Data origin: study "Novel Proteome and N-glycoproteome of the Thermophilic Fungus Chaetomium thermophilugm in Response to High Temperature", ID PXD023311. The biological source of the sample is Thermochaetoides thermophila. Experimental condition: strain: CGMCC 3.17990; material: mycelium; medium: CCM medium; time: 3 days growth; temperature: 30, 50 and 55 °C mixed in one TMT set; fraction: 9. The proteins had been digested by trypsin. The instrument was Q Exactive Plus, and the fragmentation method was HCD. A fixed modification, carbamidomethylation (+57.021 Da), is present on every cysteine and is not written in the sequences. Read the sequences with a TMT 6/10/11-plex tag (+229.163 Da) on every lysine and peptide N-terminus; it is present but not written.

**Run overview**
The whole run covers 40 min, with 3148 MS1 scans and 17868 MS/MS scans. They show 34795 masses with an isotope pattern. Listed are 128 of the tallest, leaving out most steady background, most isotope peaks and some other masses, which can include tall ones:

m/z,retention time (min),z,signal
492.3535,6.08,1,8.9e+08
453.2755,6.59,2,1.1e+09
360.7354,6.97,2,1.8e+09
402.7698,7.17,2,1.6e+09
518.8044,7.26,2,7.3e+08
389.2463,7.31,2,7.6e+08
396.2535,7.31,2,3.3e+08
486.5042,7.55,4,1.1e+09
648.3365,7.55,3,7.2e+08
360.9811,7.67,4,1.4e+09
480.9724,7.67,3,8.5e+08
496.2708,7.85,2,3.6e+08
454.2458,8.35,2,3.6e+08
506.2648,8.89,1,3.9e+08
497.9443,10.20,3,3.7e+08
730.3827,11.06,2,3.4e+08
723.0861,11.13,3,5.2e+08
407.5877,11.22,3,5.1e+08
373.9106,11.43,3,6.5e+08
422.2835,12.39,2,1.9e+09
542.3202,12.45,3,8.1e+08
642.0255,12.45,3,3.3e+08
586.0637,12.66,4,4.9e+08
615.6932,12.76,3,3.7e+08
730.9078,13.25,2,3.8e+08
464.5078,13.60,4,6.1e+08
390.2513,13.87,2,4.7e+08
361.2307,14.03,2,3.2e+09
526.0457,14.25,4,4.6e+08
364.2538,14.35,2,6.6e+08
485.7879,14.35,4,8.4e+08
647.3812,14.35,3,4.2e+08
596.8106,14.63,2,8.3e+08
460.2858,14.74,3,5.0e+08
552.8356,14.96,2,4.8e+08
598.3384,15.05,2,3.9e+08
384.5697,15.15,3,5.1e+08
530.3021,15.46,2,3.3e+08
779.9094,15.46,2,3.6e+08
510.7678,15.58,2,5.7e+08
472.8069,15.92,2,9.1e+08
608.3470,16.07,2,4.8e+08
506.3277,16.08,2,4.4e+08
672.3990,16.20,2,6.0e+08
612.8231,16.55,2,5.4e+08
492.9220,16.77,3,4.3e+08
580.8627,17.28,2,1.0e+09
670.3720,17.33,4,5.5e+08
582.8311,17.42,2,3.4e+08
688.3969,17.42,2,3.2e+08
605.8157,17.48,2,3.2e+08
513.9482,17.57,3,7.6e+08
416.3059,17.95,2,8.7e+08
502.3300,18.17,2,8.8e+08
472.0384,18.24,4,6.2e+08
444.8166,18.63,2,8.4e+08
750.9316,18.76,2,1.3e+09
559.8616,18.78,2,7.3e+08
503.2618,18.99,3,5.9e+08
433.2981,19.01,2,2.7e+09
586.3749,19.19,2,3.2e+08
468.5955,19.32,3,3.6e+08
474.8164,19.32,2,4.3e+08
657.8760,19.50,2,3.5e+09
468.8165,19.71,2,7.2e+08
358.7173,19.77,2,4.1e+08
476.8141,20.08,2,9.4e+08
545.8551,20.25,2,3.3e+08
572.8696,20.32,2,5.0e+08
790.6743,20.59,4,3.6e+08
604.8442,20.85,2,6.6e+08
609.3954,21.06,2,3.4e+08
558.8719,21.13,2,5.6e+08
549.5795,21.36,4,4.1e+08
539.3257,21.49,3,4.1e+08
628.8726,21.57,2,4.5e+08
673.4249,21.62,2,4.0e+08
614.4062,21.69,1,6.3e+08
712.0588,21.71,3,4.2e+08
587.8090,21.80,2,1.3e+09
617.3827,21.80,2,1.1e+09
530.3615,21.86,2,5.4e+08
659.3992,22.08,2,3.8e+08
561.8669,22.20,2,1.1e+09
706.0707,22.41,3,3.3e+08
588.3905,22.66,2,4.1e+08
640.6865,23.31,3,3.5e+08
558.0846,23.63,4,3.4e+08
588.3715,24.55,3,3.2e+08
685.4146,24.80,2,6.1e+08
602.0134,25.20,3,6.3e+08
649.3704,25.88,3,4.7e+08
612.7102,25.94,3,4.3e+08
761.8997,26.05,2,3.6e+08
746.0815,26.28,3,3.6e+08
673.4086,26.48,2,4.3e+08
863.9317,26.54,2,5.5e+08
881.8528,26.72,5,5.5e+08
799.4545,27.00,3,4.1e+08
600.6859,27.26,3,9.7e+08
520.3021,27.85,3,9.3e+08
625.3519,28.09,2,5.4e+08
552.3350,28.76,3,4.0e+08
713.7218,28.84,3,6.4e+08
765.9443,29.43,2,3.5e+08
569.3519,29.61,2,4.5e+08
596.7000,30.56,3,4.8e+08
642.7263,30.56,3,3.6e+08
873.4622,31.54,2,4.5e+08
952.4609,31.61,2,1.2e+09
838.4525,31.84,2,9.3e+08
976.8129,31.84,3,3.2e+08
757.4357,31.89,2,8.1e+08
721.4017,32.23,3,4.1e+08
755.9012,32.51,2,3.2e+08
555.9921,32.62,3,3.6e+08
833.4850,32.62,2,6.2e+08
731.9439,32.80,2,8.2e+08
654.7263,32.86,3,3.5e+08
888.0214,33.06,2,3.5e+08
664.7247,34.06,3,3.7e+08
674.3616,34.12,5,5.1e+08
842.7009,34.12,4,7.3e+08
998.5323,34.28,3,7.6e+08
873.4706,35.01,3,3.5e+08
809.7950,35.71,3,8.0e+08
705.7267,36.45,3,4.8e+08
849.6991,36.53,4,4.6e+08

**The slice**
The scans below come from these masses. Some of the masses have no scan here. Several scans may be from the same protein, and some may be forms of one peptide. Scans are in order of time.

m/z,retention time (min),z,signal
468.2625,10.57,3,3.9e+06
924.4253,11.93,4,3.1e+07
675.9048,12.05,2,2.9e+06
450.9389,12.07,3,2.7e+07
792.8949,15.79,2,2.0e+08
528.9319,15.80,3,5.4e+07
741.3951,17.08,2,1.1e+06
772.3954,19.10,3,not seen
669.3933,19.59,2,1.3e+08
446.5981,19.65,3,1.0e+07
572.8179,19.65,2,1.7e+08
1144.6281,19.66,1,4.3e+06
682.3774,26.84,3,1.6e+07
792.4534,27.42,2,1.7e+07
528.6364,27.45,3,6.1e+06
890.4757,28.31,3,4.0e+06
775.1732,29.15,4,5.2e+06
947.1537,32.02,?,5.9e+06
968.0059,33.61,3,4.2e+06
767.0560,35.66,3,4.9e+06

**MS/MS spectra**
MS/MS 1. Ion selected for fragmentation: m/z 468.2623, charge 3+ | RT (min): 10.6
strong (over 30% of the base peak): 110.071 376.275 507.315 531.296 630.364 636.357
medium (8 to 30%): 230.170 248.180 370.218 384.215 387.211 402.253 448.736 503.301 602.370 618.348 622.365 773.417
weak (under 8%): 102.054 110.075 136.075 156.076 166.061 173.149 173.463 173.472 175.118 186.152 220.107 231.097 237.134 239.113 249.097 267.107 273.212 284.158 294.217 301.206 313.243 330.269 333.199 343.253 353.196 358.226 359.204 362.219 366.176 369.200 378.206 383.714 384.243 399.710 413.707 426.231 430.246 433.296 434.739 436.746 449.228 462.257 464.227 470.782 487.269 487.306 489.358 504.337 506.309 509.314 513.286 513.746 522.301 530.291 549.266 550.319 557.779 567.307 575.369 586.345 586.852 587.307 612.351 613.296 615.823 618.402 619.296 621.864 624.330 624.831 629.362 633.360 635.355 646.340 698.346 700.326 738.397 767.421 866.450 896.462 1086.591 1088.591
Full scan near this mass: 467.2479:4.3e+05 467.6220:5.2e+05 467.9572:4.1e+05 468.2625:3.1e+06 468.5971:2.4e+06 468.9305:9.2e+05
Identified fragments: 376.275 y1, 507.315 y2, 636.357 y3, 773.417 y4, 387.211 y4++, 436.746 y5++, 301.206 b1, 402.253 b2, 531.296 b3, 630.364 b4, 767.421 b5, 384.215 b5++, 896.462 b6, 448.736 b6++, 618.348 y3-H2O, 378.206 y4-H2O++, 384.243 b2-H2O, 513.286 b3-H2O, 612.351 b4-H2O, 273.212 a1, 503.301 a3, 602.370 a4, 462.257 precursor-H2O+++, 231.097 int(TE), 237.134 int(VH), 239.113 int(HE-CO), 249.097 int(HE-H2O), 267.107 int(HE), 366.176 int(EVH), 102.054 immonium E, 110.071 immonium H, 230.170 cleaved tag
Sequence: ATEVHEMK (confidence 99%)
Source protein: VOC domain-containing protein (CTHT_0037460, G0S7Y6, Chaetomium thermophilum)

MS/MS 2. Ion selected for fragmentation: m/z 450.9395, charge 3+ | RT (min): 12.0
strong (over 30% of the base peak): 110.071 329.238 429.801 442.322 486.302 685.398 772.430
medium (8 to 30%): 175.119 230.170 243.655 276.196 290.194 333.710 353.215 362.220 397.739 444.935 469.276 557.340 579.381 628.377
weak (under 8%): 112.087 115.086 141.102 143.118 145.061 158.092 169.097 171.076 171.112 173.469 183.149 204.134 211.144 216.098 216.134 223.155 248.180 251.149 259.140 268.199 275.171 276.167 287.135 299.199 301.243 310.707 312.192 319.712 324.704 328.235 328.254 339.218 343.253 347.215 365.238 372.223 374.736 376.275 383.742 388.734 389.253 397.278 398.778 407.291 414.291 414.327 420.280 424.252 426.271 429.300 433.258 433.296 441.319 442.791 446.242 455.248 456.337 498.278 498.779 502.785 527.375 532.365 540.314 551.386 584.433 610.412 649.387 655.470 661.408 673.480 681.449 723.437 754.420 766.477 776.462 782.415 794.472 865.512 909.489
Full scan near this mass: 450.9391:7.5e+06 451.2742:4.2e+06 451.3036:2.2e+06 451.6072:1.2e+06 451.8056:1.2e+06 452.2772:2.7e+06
Identified fragments: 175.119 y1, 276.167 y2, 389.253 y3, 486.302 y4, 243.655 y4++, 557.340 y5, 628.377 y6, 685.398 y7, 772.430 y8, 909.489 y9, 455.248 y9++, 329.238 b1, 442.322 b2, 579.381 b3, 290.194 b3++, 333.710 b4++, 723.437 b5, 362.220 b5++, 794.472 b6, 397.739 b6++, 865.512 b7, 433.258 b7++, 158.092 y1-NH3, 259.140 y2-NH3, 372.223 y3-NH3, 469.276 y4-NH3, 540.314 y5-NH3, 754.420 y8-H2O, 446.242 y9-H2O++, 502.785 y10-H2O++, 324.704 b4-H2O++, 353.215 b5-H2O++, 776.462 b6-H2O, 388.734 b6-H2O++, 424.252 b7-H2O++, 301.243 a1, 414.327 a2, 551.386 a3, 766.477 a6, 444.935 precursor-H2O+++, 141.102 int(AP-CO), 145.061 int(SG), 169.097 int(AP), 183.149 int(PL-CO), 211.144 int(PL), 216.098 int(SGA), 223.155 int(LH-CO), 251.149 int(LH), 287.135 int(SGAA), 312.192 int(PLT), 110.071 immonium H, 112.087 immonium R-NH3, 230.170 cleaved tag
Sequence: VLHSGAAPLTR (confidence 99%)
Source protein: Uncharacterized protein (CTHT_0054110, G0SBM5, Chaetomium thermophilum)

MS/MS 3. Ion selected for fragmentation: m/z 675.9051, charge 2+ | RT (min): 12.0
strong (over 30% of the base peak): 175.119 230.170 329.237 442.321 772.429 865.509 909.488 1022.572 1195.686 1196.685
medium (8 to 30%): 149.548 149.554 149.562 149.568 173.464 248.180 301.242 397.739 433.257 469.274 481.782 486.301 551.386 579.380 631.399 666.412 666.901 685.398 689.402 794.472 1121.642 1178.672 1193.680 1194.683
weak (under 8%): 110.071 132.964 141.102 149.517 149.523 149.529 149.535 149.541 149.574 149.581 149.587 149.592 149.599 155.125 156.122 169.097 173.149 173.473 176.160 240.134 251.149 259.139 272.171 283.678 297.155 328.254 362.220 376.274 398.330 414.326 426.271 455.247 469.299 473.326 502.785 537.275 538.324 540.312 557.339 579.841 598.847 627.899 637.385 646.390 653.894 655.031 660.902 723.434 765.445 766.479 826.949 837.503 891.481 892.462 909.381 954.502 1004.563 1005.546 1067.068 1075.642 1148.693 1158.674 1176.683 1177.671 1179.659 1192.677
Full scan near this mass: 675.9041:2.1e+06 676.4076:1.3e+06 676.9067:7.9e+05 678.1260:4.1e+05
Same neutral mass as scan 2, at another charge and at about the same time. Shared peaks include that scan's b7++, y1, y4, y5, y7, y8, y9 and y9++.
Identified fragments: 175.119 y1, 486.301 y4, 557.339 y5, 685.398 y7, 772.429 y8, 909.488 y9, 455.247 y9++, 1022.572 y10, 329.237 b1, 442.321 b2, 579.380 b3, 666.412 b4, 723.434 b5, 362.220 b5++, 794.472 b6, 397.739 b6++, 865.509 b7, 433.257 b7++, 481.782 b8++, 1075.642 b9, 538.324 b9++, 1176.683 b10, 259.139 y2-NH3, 469.274 y4-NH3, 540.312 y5-NH3, 891.481 y9-H2O, 892.462 y9-NH3, 1004.563 y10-H2O, 1005.546 y10-NH3, 502.785 y10-H2O++, 1158.674 b10-H2O, 579.841 b10-H2O++, 301.242 a1, 414.326 a2, 551.386 a3, 766.479 a6, 1148.693 a10, 666.901 precursor-H2O++, 141.102 int(AP-CO), 169.097 int(AP), 240.134 int(AAP), 251.149 int(LH), 297.155 int(GAAP), 110.071 immonium H, 230.170 cleaved tag
Sequence: VLHSGAAPLTR (confidence 99%)
Source protein: Uncharacterized protein (CTHT_0054110, G0SBM5, Chaetomium thermophilum)

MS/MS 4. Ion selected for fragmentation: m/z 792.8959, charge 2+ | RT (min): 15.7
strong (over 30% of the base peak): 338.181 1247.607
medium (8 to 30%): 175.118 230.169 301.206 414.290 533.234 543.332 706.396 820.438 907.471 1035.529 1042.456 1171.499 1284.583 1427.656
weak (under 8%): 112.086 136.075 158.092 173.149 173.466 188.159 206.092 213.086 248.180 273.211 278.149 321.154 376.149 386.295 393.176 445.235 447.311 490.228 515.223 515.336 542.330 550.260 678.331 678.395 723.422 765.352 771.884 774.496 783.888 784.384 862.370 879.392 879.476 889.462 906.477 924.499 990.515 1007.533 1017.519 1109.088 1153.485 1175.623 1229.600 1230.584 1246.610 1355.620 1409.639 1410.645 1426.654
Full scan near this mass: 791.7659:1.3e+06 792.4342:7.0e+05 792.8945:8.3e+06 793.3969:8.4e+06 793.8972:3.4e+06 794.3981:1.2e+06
Identified fragments: 175.118 y1, 338.181 y2, 550.260 y4, 765.352 y6, 879.392 y7, 1042.456 y8, 1171.499 y9, 1284.583 y10, 301.206 b1, 414.290 b2, 543.332 b3, 706.396 b4, 820.438 b5, 907.471 b6, 1035.529 b7, 1247.607 b9, 158.092 y1-NH3, 321.154 y2-NH3, 533.234 y4-NH3, 862.370 y7-NH3, 1153.485 y9-H2O, 889.462 b6-H2O, 1017.519 b7-H2O, 1229.600 b9-H2O, 1230.584 b9-NH3, 273.211 a1, 386.295 a2, 515.336 a3, 879.476 a6, 1007.533 a7, 783.888 precursor-H2O++, 784.384 precursor-NH3++, 213.086 int(PD), 376.149 int(PDY), 112.086 immonium R-NH3, 136.075 immonium Y, 230.169 cleaved tag
Sequence: ALEYNSQPDYR (confidence 99%)
Source protein: Ketol-acid reductoisomerase, mitochondrial (CTHT_0051680, G0SDG3, Chaetomium thermophilum)

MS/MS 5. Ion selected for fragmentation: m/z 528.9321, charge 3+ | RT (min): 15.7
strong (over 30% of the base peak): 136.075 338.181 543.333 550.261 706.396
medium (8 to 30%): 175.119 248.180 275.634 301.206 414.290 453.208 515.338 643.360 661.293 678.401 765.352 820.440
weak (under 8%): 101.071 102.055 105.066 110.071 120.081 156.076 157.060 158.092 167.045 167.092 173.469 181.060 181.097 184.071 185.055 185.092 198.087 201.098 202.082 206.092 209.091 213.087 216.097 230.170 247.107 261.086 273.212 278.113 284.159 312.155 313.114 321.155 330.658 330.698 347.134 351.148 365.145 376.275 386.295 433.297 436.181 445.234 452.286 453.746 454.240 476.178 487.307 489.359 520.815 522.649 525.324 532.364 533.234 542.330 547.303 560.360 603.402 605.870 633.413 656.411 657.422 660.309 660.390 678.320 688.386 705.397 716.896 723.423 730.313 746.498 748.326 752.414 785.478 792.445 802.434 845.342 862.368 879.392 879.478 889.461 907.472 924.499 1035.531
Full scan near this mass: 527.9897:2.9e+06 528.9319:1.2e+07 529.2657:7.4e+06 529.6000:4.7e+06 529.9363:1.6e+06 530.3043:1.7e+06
The same neutral mass as scan 4, at another charge and at about the same time. Recurring here: scan 4's b5, b6, b7, y1, y2, y4, y6 and y7.
Identified fragments: 175.119 y1, 338.181 y2, 453.208 y3, 550.261 y4, 275.634 y4++, 678.320 y5, 765.352 y6, 879.392 y7, 301.206 b1, 414.290 b2, 543.333 b3, 706.396 b4, 820.440 b5, 907.472 b6, 1035.531 b7, 158.092 y1-NH3, 321.155 y2-NH3, 436.181 y3-NH3, 533.234 y4-NH3, 660.309 y5-H2O, 661.293 y5-NH3, 330.658 y5-H2O++, 748.326 y6-NH3, 862.368 y7-NH3, 525.324 b3-H2O, 688.386 b4-H2O, 802.434 b5-H2O, 889.461 b6-H2O, 273.212 a1, 386.295 a2, 515.338 a3, 678.401 a4, 792.445 a5, 879.478 a6, 184.071 int(NS-H2O), 185.092 int(PD-CO), 198.087 int(SQ-H2O), 202.082 int(NS), 213.087 int(PD), 216.097 int(SQ), 278.113 int(YN), 347.134 int(YNS-H2O), 365.145 int(YNS), 101.071 immonium Q, 102.055 immonium E, 136.075 immonium Y, 230.170 cleaved tag
Sequence: ALEYNSQPDYR (confidence 99%)
Source protein: Ketol-acid reductoisomerase, mitochondrial (CTHT_0051680, G0SDG3, Chaetomium thermophilum)

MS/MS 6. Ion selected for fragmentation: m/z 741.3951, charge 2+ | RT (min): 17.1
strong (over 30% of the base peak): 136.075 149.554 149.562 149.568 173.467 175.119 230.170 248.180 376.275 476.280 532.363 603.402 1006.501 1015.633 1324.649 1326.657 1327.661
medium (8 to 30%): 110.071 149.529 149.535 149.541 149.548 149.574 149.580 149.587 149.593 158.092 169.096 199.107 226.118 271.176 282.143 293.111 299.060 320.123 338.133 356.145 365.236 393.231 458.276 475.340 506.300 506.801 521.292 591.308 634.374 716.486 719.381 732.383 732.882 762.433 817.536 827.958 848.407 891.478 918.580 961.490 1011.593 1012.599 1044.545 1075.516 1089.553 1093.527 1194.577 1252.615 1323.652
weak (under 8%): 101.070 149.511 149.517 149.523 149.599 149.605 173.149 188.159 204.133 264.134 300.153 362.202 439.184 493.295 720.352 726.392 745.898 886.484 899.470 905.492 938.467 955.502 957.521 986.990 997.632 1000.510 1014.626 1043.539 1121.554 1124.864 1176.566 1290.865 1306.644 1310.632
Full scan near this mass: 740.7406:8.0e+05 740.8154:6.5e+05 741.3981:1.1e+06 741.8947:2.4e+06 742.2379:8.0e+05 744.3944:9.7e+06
Identified fragments: 175.119 y1, 476.280 y4, 591.308 y5, 720.352 y6, 848.407 y7, 961.490 y8, 1089.553 y9, 393.231 b1, 521.292 b2, 634.374 b3, 762.433 b4, 891.478 b5, 1006.501 b6, 1093.527 b7, 1194.577 b8, 158.092 y1-NH3, 271.176 y2-NH3, 458.276 y4-H2O, 1075.516 b7-H2O, 1176.566 b8-H2O, 365.236 a1, 493.295 a2, 732.383 precursor-H2O++, 732.882 precursor-NH3++, 101.070 immonium Q, 136.075 immonium Y, 230.170 cleaved tag
Sequence: YQLQEDSTLR (confidence 99%)
Source protein: tRNA methyltransferase-like protein (CTHT_0067060, G0SGP2, Chaetomium thermophilum)

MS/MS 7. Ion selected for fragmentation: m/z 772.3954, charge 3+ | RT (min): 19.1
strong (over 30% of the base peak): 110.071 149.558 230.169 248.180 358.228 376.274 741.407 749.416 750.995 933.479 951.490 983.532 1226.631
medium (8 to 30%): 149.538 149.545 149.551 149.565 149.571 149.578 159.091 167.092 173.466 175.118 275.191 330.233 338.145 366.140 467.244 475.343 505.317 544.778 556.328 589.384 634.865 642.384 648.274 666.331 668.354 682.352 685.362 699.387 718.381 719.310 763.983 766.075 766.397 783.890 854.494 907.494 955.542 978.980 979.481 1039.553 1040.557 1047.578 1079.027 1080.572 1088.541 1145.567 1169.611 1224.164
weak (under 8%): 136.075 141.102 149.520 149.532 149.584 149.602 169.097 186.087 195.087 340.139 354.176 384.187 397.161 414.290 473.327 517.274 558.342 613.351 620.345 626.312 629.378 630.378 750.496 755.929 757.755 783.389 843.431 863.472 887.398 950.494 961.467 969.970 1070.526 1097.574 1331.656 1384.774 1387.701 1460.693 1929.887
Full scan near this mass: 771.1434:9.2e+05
Identified fragments: -
Sequence: unidentified

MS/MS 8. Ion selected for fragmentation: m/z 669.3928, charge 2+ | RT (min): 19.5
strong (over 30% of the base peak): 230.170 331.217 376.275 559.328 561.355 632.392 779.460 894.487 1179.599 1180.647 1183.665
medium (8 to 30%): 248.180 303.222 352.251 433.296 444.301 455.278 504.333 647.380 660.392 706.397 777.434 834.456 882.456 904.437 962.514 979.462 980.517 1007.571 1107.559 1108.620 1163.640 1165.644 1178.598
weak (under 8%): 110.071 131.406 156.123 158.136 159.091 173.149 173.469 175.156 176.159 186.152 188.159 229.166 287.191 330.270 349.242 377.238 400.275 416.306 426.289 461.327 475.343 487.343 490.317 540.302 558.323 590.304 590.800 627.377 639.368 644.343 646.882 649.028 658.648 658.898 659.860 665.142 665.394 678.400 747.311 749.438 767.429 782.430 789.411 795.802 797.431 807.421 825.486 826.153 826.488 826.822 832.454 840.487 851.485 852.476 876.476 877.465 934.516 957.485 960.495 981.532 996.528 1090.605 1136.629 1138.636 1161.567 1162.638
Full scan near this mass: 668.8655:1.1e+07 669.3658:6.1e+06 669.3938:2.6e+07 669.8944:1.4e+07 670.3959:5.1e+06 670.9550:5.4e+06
Identified fragments: 376.275 y1, 504.333 y2, 561.355 y3, 632.392 y4, 779.460 y5, 894.487 y6, 1007.571 y7, 331.217 b1, 444.301 b2, 559.328 b3, 706.397 b4, 777.434 b5, 834.456 b6, 962.514 b7, 876.476 y6-H2O, 877.465 y6-NH3, 426.289 b2-H2O, 303.222 a1, 416.306 a2, 678.400 a4, 749.438 a5, 934.516 a7, 660.392 precursor-H2O++, 230.170 cleaved tag
Sequence: TIDFAGQK (confidence 99%)
Source protein: Ketol-acid reductoisomerase, mitochondrial (CTHT_0051680, G0SDG3, Chaetomium thermophilum)

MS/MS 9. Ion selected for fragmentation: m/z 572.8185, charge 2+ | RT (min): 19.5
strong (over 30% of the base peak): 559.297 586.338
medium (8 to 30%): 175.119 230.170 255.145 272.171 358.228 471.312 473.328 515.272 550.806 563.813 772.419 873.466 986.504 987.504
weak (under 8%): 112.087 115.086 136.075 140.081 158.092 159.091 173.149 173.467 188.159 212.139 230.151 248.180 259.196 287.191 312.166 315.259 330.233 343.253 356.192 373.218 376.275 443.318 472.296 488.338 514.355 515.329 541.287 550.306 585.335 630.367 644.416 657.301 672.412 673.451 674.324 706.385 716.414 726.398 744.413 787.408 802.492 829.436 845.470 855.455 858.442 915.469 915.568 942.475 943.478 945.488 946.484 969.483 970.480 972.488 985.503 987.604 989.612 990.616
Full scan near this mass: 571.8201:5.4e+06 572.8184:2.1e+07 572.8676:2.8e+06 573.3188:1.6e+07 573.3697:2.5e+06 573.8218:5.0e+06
Identified fragments: 175.119 y1, 272.171 y2, 373.218 y3, 559.297 y4, 674.324 y5, 787.408 y6, 858.442 y7, 287.191 b1, 358.228 b2, 471.312 b3, 586.338 b4, 772.419 b5, 873.466 b6, 158.092 y1-NH3, 255.145 y2-NH3, 356.192 y3-NH3, 541.287 y4-H2O, 657.301 y5-NH3, 855.455 b6-H2O, 259.196 a1, 330.233 a2, 443.318 a3, 845.470 a6, 563.813 precursor-H2O++, 112.087 immonium R-NH3, 159.091 immonium W, 230.170 cleaved tag
Sequence: GAIDWTPR (confidence 99%)
Source protein: Ketol-acid reductoisomerase, mitochondrial (CTHT_0051680, G0SDG3, Chaetomium thermophilum)

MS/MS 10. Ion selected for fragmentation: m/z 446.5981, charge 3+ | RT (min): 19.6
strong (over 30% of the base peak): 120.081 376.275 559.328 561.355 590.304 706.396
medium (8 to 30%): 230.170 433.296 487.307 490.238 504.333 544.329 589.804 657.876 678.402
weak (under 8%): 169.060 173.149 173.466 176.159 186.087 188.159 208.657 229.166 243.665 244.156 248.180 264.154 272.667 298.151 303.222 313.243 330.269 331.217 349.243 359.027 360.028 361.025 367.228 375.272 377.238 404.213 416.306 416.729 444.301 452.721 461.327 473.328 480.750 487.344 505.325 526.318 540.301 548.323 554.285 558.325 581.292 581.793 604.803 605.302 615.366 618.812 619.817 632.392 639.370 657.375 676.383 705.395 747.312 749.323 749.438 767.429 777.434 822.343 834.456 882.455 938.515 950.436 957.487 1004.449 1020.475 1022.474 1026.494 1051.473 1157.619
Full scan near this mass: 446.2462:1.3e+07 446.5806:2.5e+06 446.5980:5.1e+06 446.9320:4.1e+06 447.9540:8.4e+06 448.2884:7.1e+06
Same neutral mass as scan 8, at another charge and at about the same time. Recurring here: scan 8's b3, b4, b5, b6, y1, y2, y3 and y4.
Identified fragments: 376.275 y1, 504.333 y2, 561.355 y3, 632.392 y4, 331.217 b1, 444.301 b2, 559.328 b3, 706.396 b4, 777.434 b5, 834.456 b6, 487.307 y2-NH3, 244.156 y2-NH3++, 544.329 y3-NH3, 272.667 y3-NH3++, 615.366 y4-NH3, 303.222 a1, 416.306 a2, 678.402 a4, 749.438 a5, 186.087 int(GQ), 120.081 immonium F, 230.170 cleaved tag
Sequence: TIDFAGQK (confidence 99%)
Source protein: Ketol-acid reductoisomerase, mitochondrial (CTHT_0051680, G0SDG3, Chaetomium thermophilum)

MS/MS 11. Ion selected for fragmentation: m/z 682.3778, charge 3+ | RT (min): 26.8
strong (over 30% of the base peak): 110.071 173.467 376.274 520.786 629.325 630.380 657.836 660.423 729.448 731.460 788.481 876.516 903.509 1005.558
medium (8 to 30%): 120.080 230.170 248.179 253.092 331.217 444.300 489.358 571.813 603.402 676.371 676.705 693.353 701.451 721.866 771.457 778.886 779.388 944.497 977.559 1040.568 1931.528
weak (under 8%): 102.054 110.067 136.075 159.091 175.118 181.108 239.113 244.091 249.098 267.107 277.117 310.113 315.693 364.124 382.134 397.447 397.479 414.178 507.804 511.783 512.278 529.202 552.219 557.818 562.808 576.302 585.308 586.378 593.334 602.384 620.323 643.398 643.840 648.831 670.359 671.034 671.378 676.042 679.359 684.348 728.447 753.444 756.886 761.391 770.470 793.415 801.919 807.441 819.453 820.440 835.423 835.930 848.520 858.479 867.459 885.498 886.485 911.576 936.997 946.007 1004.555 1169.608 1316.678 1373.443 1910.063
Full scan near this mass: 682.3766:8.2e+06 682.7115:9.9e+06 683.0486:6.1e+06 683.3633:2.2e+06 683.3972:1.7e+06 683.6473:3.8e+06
Identified fragments: 376.274 y1, 489.358 y2, 603.402 y3, 660.423 y4, 731.460 y5, 788.481 y6, 903.509 y7, 1040.568 y8, 520.786 y8++, 1169.608 y9, 585.308 y9++, 1316.678 y10, 331.217 b1, 444.300 b2, 630.380 b3, 729.448 b4, 876.516 b5, 1005.558 b6, 571.813 b7++, 629.325 b8++, 657.836 b9++, 693.353 b10++, 721.866 b11++, 778.886 b12++, 835.423 b13++, 586.378 y3-NH3, 643.398 y4-NH3, 771.457 y6-NH3, 885.498 y7-H2O, 886.485 y7-NH3, 511.783 y8-H2O++, 512.278 y8-NH3++, 576.302 y9-H2O++, 562.808 b7-H2O++, 620.323 b8-H2O++, 648.831 b9-H2O++, 684.348 b10-H2O++, 602.384 a3, 701.451 a4, 848.520 a5, 977.559 a6, 676.371 precursor-H2O+++, 676.705 precursor-NH3+++, 239.113 int(EH-CO), 244.091 int(DGA), 249.098 int(EH-H2O), 253.092 int(HD), 267.107 int(EH), 277.117 int(FE), 310.113 int(HDG), 364.124 int(EHD-H2O), 382.134 int(EHD), 414.178 int(FEH), 529.202 int(FEHD), 102.054 immonium E, 110.071 immonium H, 120.080 immonium F, 159.091 immonium W, 230.170 cleaved tag, 779.388 b12++ M+1, 835.930 b13++ M+1
Sequence: TIWVFEHDGAGNLK (confidence 99%)
Source protein: tRNA methyltransferase-like protein (CTHT_0067060, G0SGP2, Chaetomium thermophilum)

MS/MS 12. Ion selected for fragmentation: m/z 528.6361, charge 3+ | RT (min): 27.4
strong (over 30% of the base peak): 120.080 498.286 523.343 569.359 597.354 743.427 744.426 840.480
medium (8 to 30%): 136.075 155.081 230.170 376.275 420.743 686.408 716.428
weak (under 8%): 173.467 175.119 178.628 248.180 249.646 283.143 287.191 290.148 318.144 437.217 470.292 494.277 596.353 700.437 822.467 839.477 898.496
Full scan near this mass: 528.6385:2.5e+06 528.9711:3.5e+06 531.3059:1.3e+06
Identified fragments: 376.275 y1, 523.343 y2, 686.408 y3, 743.427 y4, 840.480 y5, 420.743 y5++, 494.277 y6++, 287.191 b1, 498.286 b3, 597.354 b4, 744.426 b5, 898.496 b7, 470.292 a3, 569.359 a4, 716.428 a5, 155.081 int(PG), 318.144 int(PGY), 120.080 immonium F, 136.075 immonium Y, 230.170 cleaved tag
Sequence: GPNVFPGYFK (confidence 99%)
Source protein: Uncharacterized protein (CTHT_0054110, G0SBM5, Chaetomium thermophilum)

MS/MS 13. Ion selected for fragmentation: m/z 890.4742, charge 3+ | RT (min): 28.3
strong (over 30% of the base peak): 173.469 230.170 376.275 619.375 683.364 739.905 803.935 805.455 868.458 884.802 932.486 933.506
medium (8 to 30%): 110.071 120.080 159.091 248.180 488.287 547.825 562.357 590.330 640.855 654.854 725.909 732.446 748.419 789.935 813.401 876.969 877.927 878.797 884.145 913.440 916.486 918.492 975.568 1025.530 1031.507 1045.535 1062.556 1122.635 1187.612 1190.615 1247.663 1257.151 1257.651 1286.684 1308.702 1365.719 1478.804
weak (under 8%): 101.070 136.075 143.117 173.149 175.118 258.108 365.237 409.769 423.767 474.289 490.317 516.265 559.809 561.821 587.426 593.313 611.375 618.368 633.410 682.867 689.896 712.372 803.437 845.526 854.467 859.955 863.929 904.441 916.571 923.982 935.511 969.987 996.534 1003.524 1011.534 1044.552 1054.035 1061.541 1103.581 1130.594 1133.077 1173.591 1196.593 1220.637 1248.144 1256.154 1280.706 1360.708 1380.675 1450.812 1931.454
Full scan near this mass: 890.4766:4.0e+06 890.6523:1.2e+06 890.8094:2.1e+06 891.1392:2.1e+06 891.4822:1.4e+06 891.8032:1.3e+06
Identified fragments: 376.275 y1, 562.357 y2, 619.375 y3, 805.455 y4, 933.506 y5, 1062.556 y6, 1190.615 y7, 1360.708 y9, 587.426 b1, 423.767 b3++, 975.568 b4, 488.287 b4++, 1122.635 b5, 561.821 b5++, 590.330 b6++, 1308.702 b7, 654.854 b7++, 1365.719 b8, 683.364 b8++, 1478.804 b9, 739.905 b9++, 803.935 b10++, 868.458 b11++, 932.486 b12++, 1025.530 b13++, 1054.035 b14++, 916.486 y5-NH3, 1044.552 y6-H2O, 1045.535 y6-NH3, 1173.591 y7-NH3, 1280.706 a7, 1450.812 a9, 884.145 precursor-H2O+++, 258.108 int(QE), 101.070 immonium Q, 120.080 immonium F, 159.091 immonium W, 230.170 cleaved tag
Sequence: KCVEFGEGLQEQWGWK as its M+1 isotope (confidence 99%)
Source protein: Uncharacterized protein (CTHT_0054110, G0SBM5, Chaetomium thermophilum)

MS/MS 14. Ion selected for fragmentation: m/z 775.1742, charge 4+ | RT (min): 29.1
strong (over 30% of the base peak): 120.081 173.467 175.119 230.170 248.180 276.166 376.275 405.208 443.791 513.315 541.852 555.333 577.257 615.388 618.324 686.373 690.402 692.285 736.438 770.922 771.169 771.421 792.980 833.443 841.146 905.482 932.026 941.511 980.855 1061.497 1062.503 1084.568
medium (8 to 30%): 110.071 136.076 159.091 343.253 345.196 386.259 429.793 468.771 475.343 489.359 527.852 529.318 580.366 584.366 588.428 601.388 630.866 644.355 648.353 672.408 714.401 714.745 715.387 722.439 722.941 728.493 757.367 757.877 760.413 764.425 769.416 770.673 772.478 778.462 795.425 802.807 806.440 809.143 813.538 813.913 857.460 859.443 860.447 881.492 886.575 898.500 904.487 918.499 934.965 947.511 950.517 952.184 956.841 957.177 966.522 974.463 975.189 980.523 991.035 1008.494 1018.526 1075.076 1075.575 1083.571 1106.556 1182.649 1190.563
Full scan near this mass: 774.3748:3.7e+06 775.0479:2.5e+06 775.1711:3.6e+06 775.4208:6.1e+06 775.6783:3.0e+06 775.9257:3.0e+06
Identified fragments: 175.119 y1, 276.166 y2, 405.208 y3, 577.257 y5, 692.285 y6, 618.324 y9++, 757.367 y11++, 813.913 y12++, 934.965 y14++, 1008.494 y15++, 1106.556 y17++, 918.499 y20+++, 345.196 b1, 529.318 b3, 886.575 b4, 443.791 b4++, 541.852 b6++, 615.388 b7++, 672.408 b8++, 736.438 b9++, 792.980 b10++, 932.026 b12++, 802.807 b15+++, 841.146 b16+++, 898.500 b18+++, 941.511 b19+++, 975.189 b20+++, 770.673 precursor-H2O++++, 770.922 precursor-NH3++++, 120.081 immonium F, 136.076 immonium Y, 230.170 cleaved tag, 771.169 precursor-NH3++++ M+1, 771.421 precursor-NH3++++ M+2
Sequence: DALKPVFNQLYDSVKN(deam)GDETR (confidence 99%)
Source protein: Ketol-acid reductoisomerase, mitochondrial (CTHT_0051680, G0SDG3, Chaetomium thermophilum)

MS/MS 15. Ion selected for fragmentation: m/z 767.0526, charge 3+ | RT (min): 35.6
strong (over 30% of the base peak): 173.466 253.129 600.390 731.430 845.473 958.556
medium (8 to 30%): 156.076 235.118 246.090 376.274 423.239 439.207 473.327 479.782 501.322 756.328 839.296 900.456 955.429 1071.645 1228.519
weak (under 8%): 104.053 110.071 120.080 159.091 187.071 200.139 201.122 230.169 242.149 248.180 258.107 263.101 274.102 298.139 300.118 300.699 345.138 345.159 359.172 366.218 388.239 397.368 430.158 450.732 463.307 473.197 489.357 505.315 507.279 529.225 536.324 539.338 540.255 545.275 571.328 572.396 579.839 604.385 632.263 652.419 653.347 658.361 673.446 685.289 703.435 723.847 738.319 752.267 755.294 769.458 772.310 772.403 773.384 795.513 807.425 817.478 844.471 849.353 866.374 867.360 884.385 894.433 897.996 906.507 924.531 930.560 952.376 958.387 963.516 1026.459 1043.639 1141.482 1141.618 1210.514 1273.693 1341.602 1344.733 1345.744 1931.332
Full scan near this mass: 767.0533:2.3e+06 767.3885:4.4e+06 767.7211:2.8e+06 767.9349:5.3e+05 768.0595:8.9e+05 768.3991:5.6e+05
Identified fragments: 156.076 y1, 253.129 y2, 439.207 y3, 540.255 y4, 756.328 y6, 884.385 y7, 955.429 y8, 1026.459 y9, 1141.482 y10, 1228.519 y11, 1341.602 y12, 388.239 b2, 501.322 b3, 600.390 b4, 731.430 b5, 845.473 b6, 958.556 b7, 1071.645 b8, 1273.693 b10, 1344.733 b11, 235.118 y2-H2O, 738.319 y6-H2O, 866.374 y7-H2O, 867.360 y7-NH3, 1210.514 y11-H2O, 473.327 a3, 572.396 a4, 703.435 a5, 817.478 a6, 930.560 a7, 1043.639 a8, 187.071 int(DA), 201.122 int(LS), 246.090 int(MN), 258.107 int(DAA), 274.102 int(SDA), 345.138 int(QSE), 345.159 int(VMN), 359.172 int(MNL), 104.053 immonium M, 110.071 immonium H, 159.091 immonium W, 230.169 cleaved tag, 1345.744 b11 M+1
Sequence: GTIVMNLLSDAAQSETWPH (confidence 99%)
Source protein: Ketol-acid reductoisomerase, mitochondrial (CTHT_0051680, G0SDG3, Chaetomium thermophilum)

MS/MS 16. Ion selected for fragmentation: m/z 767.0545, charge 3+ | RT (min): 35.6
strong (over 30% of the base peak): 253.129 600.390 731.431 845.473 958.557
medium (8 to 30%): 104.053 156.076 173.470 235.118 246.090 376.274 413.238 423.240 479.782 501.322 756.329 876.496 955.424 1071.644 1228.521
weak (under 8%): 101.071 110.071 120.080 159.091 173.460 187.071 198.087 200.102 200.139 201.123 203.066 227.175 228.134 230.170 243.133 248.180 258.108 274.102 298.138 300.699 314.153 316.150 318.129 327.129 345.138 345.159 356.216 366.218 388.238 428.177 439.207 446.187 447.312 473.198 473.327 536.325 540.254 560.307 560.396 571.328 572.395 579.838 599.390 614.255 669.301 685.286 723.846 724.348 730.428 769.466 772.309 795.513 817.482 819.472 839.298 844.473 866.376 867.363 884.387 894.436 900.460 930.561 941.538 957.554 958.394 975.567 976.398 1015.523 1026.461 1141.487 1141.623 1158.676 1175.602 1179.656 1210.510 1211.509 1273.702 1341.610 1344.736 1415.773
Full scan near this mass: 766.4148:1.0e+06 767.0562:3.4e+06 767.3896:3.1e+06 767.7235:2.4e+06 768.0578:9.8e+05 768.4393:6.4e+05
Same precursor as scan 15 and at about the same time. Shared peaks include that scan's y4, y6, y7, y8, y9, y10, y11 and y12.
Identified fragments: 156.076 y1, 253.129 y2, 439.207 y3, 540.254 y4, 669.301 y5, 756.329 y6, 884.387 y7, 955.424 y8, 1026.461 y9, 1141.487 y10, 1228.521 y11, 1341.610 y12, 388.238 b2, 501.322 b3, 600.390 b4, 731.431 b5, 845.473 b6, 958.557 b7, 1071.644 b8, 1158.676 b9, 1273.702 b10, 1344.736 b11, 1415.773 b12, 235.118 y2-H2O, 866.376 y7-H2O, 867.363 y7-NH3, 1210.510 y11-H2O, 941.538 b7-NH3, 473.327 a3, 572.395 a4, 817.482 a6, 930.561 a7, 187.071 int(DA), 200.102 int(AQ), 200.139 int(NL-CO), 201.123 int(LS), 203.066 int(SD), 227.175 int(LL), 228.134 int(NL), 246.090 int(MN), 258.108 int(DAA), 274.102 int(SDA), 298.138 int(LSD-H2O), 316.150 int(LSD), 318.129 int(SET), 327.129 int(QSE-H2O), 345.138 int(QSE), 345.159 int(VMN), 446.187 int(QSET), 101.071 immonium Q, 104.053 immonium M, 110.071 immonium H, 159.091 immonium W, 230.170 cleaved tag, 1211.509 y11-H2O M+1
Sequence: GTIVMNLLSDAAQSETWPH (confidence 99%)
Source protein: Ketol-acid reductoisomerase, mitochondrial (CTHT_0051680, G0SDG3, Chaetomium thermophilum)

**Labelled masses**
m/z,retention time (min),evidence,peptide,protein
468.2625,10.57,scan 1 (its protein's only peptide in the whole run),ATEVHEMK,VOC domain-containing protein (G0S7Y6) (rests on one peptide)
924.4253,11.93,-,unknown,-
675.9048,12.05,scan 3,VLHSGAAPLTR,Uncharacterized protein (G0SBM5)
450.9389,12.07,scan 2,VLHSGAAPLTR,Uncharacterized protein (G0SBM5)
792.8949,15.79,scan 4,ALEYNSQPDYR,"Ketol-acid reductoisomerase, mitochondrial (G0SDG3)"
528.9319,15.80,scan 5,ALEYNSQPDYR,"Ketol-acid reductoisomerase, mitochondrial (G0SDG3)"
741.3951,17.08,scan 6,YQLQEDSTLR,tRNA methyltransferase-like protein (G0SGP2)
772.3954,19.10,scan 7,unknown,-
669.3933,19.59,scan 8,TIDFAGQK,"Ketol-acid reductoisomerase, mitochondrial (G0SDG3)"
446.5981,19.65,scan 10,TIDFAGQK,"Ketol-acid reductoisomerase, mitochondrial (G0SDG3)"
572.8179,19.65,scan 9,GAIDWTPR,"Ketol-acid reductoisomerase, mitochondrial (G0SDG3)"
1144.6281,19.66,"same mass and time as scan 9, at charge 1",GAIDWTPR,"Ketol-acid reductoisomerase, mitochondrial (G0SDG3)"
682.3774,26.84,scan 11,TIWVFEHDGAGNLK,tRNA methyltransferase-like protein (G0SGP2)
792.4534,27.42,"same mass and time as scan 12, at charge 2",GPNVFPGYFK,Uncharacterized protein (G0SBM5)
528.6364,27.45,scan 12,GPNVFPGYFK,Uncharacterized protein (G0SBM5)
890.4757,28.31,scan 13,KCVEFGEGLQEQWGWK as its M+1 isotope,Uncharacterized protein (G0SBM5)
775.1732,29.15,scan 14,DALKPVFNQLYDSVKN(deam)GDETR,"Ketol-acid reductoisomerase, mitochondrial (G0SDG3)"
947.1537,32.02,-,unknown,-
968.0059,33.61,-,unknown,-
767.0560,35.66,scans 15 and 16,GTIVMNLLSDAAQSETWPH,"Ketol-acid reductoisomerase, mitochondrial (G0SDG3)"

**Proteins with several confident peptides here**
- Scans 2, 3, 12 and 13: 3 peptides of Uncharacterized protein (CTHT_0054110, G0SBM5, Chaetomium thermophilum). These scans cover residues 53-68, 310-320 and 393-402 of its 555 residues.
- Scans 4, 5, 8, 9, 10, 14, 15 and 16: 5 peptides of Ketol-acid reductoisomerase, mitochondrial (CTHT_0051680, G0SDG3, Chaetomium thermophilum). These scans cover residues 59-66, 147-165, 332-339, 342-362 and 364-374 of its 405 residues.
- Scans 6 and 11: 2 peptides of tRNA methyltransferase-like protein (CTHT_0067060, G0SGP2, Chaetomium thermophilum). These scans cover residues 128-141 and 403-412 of its 505 residues.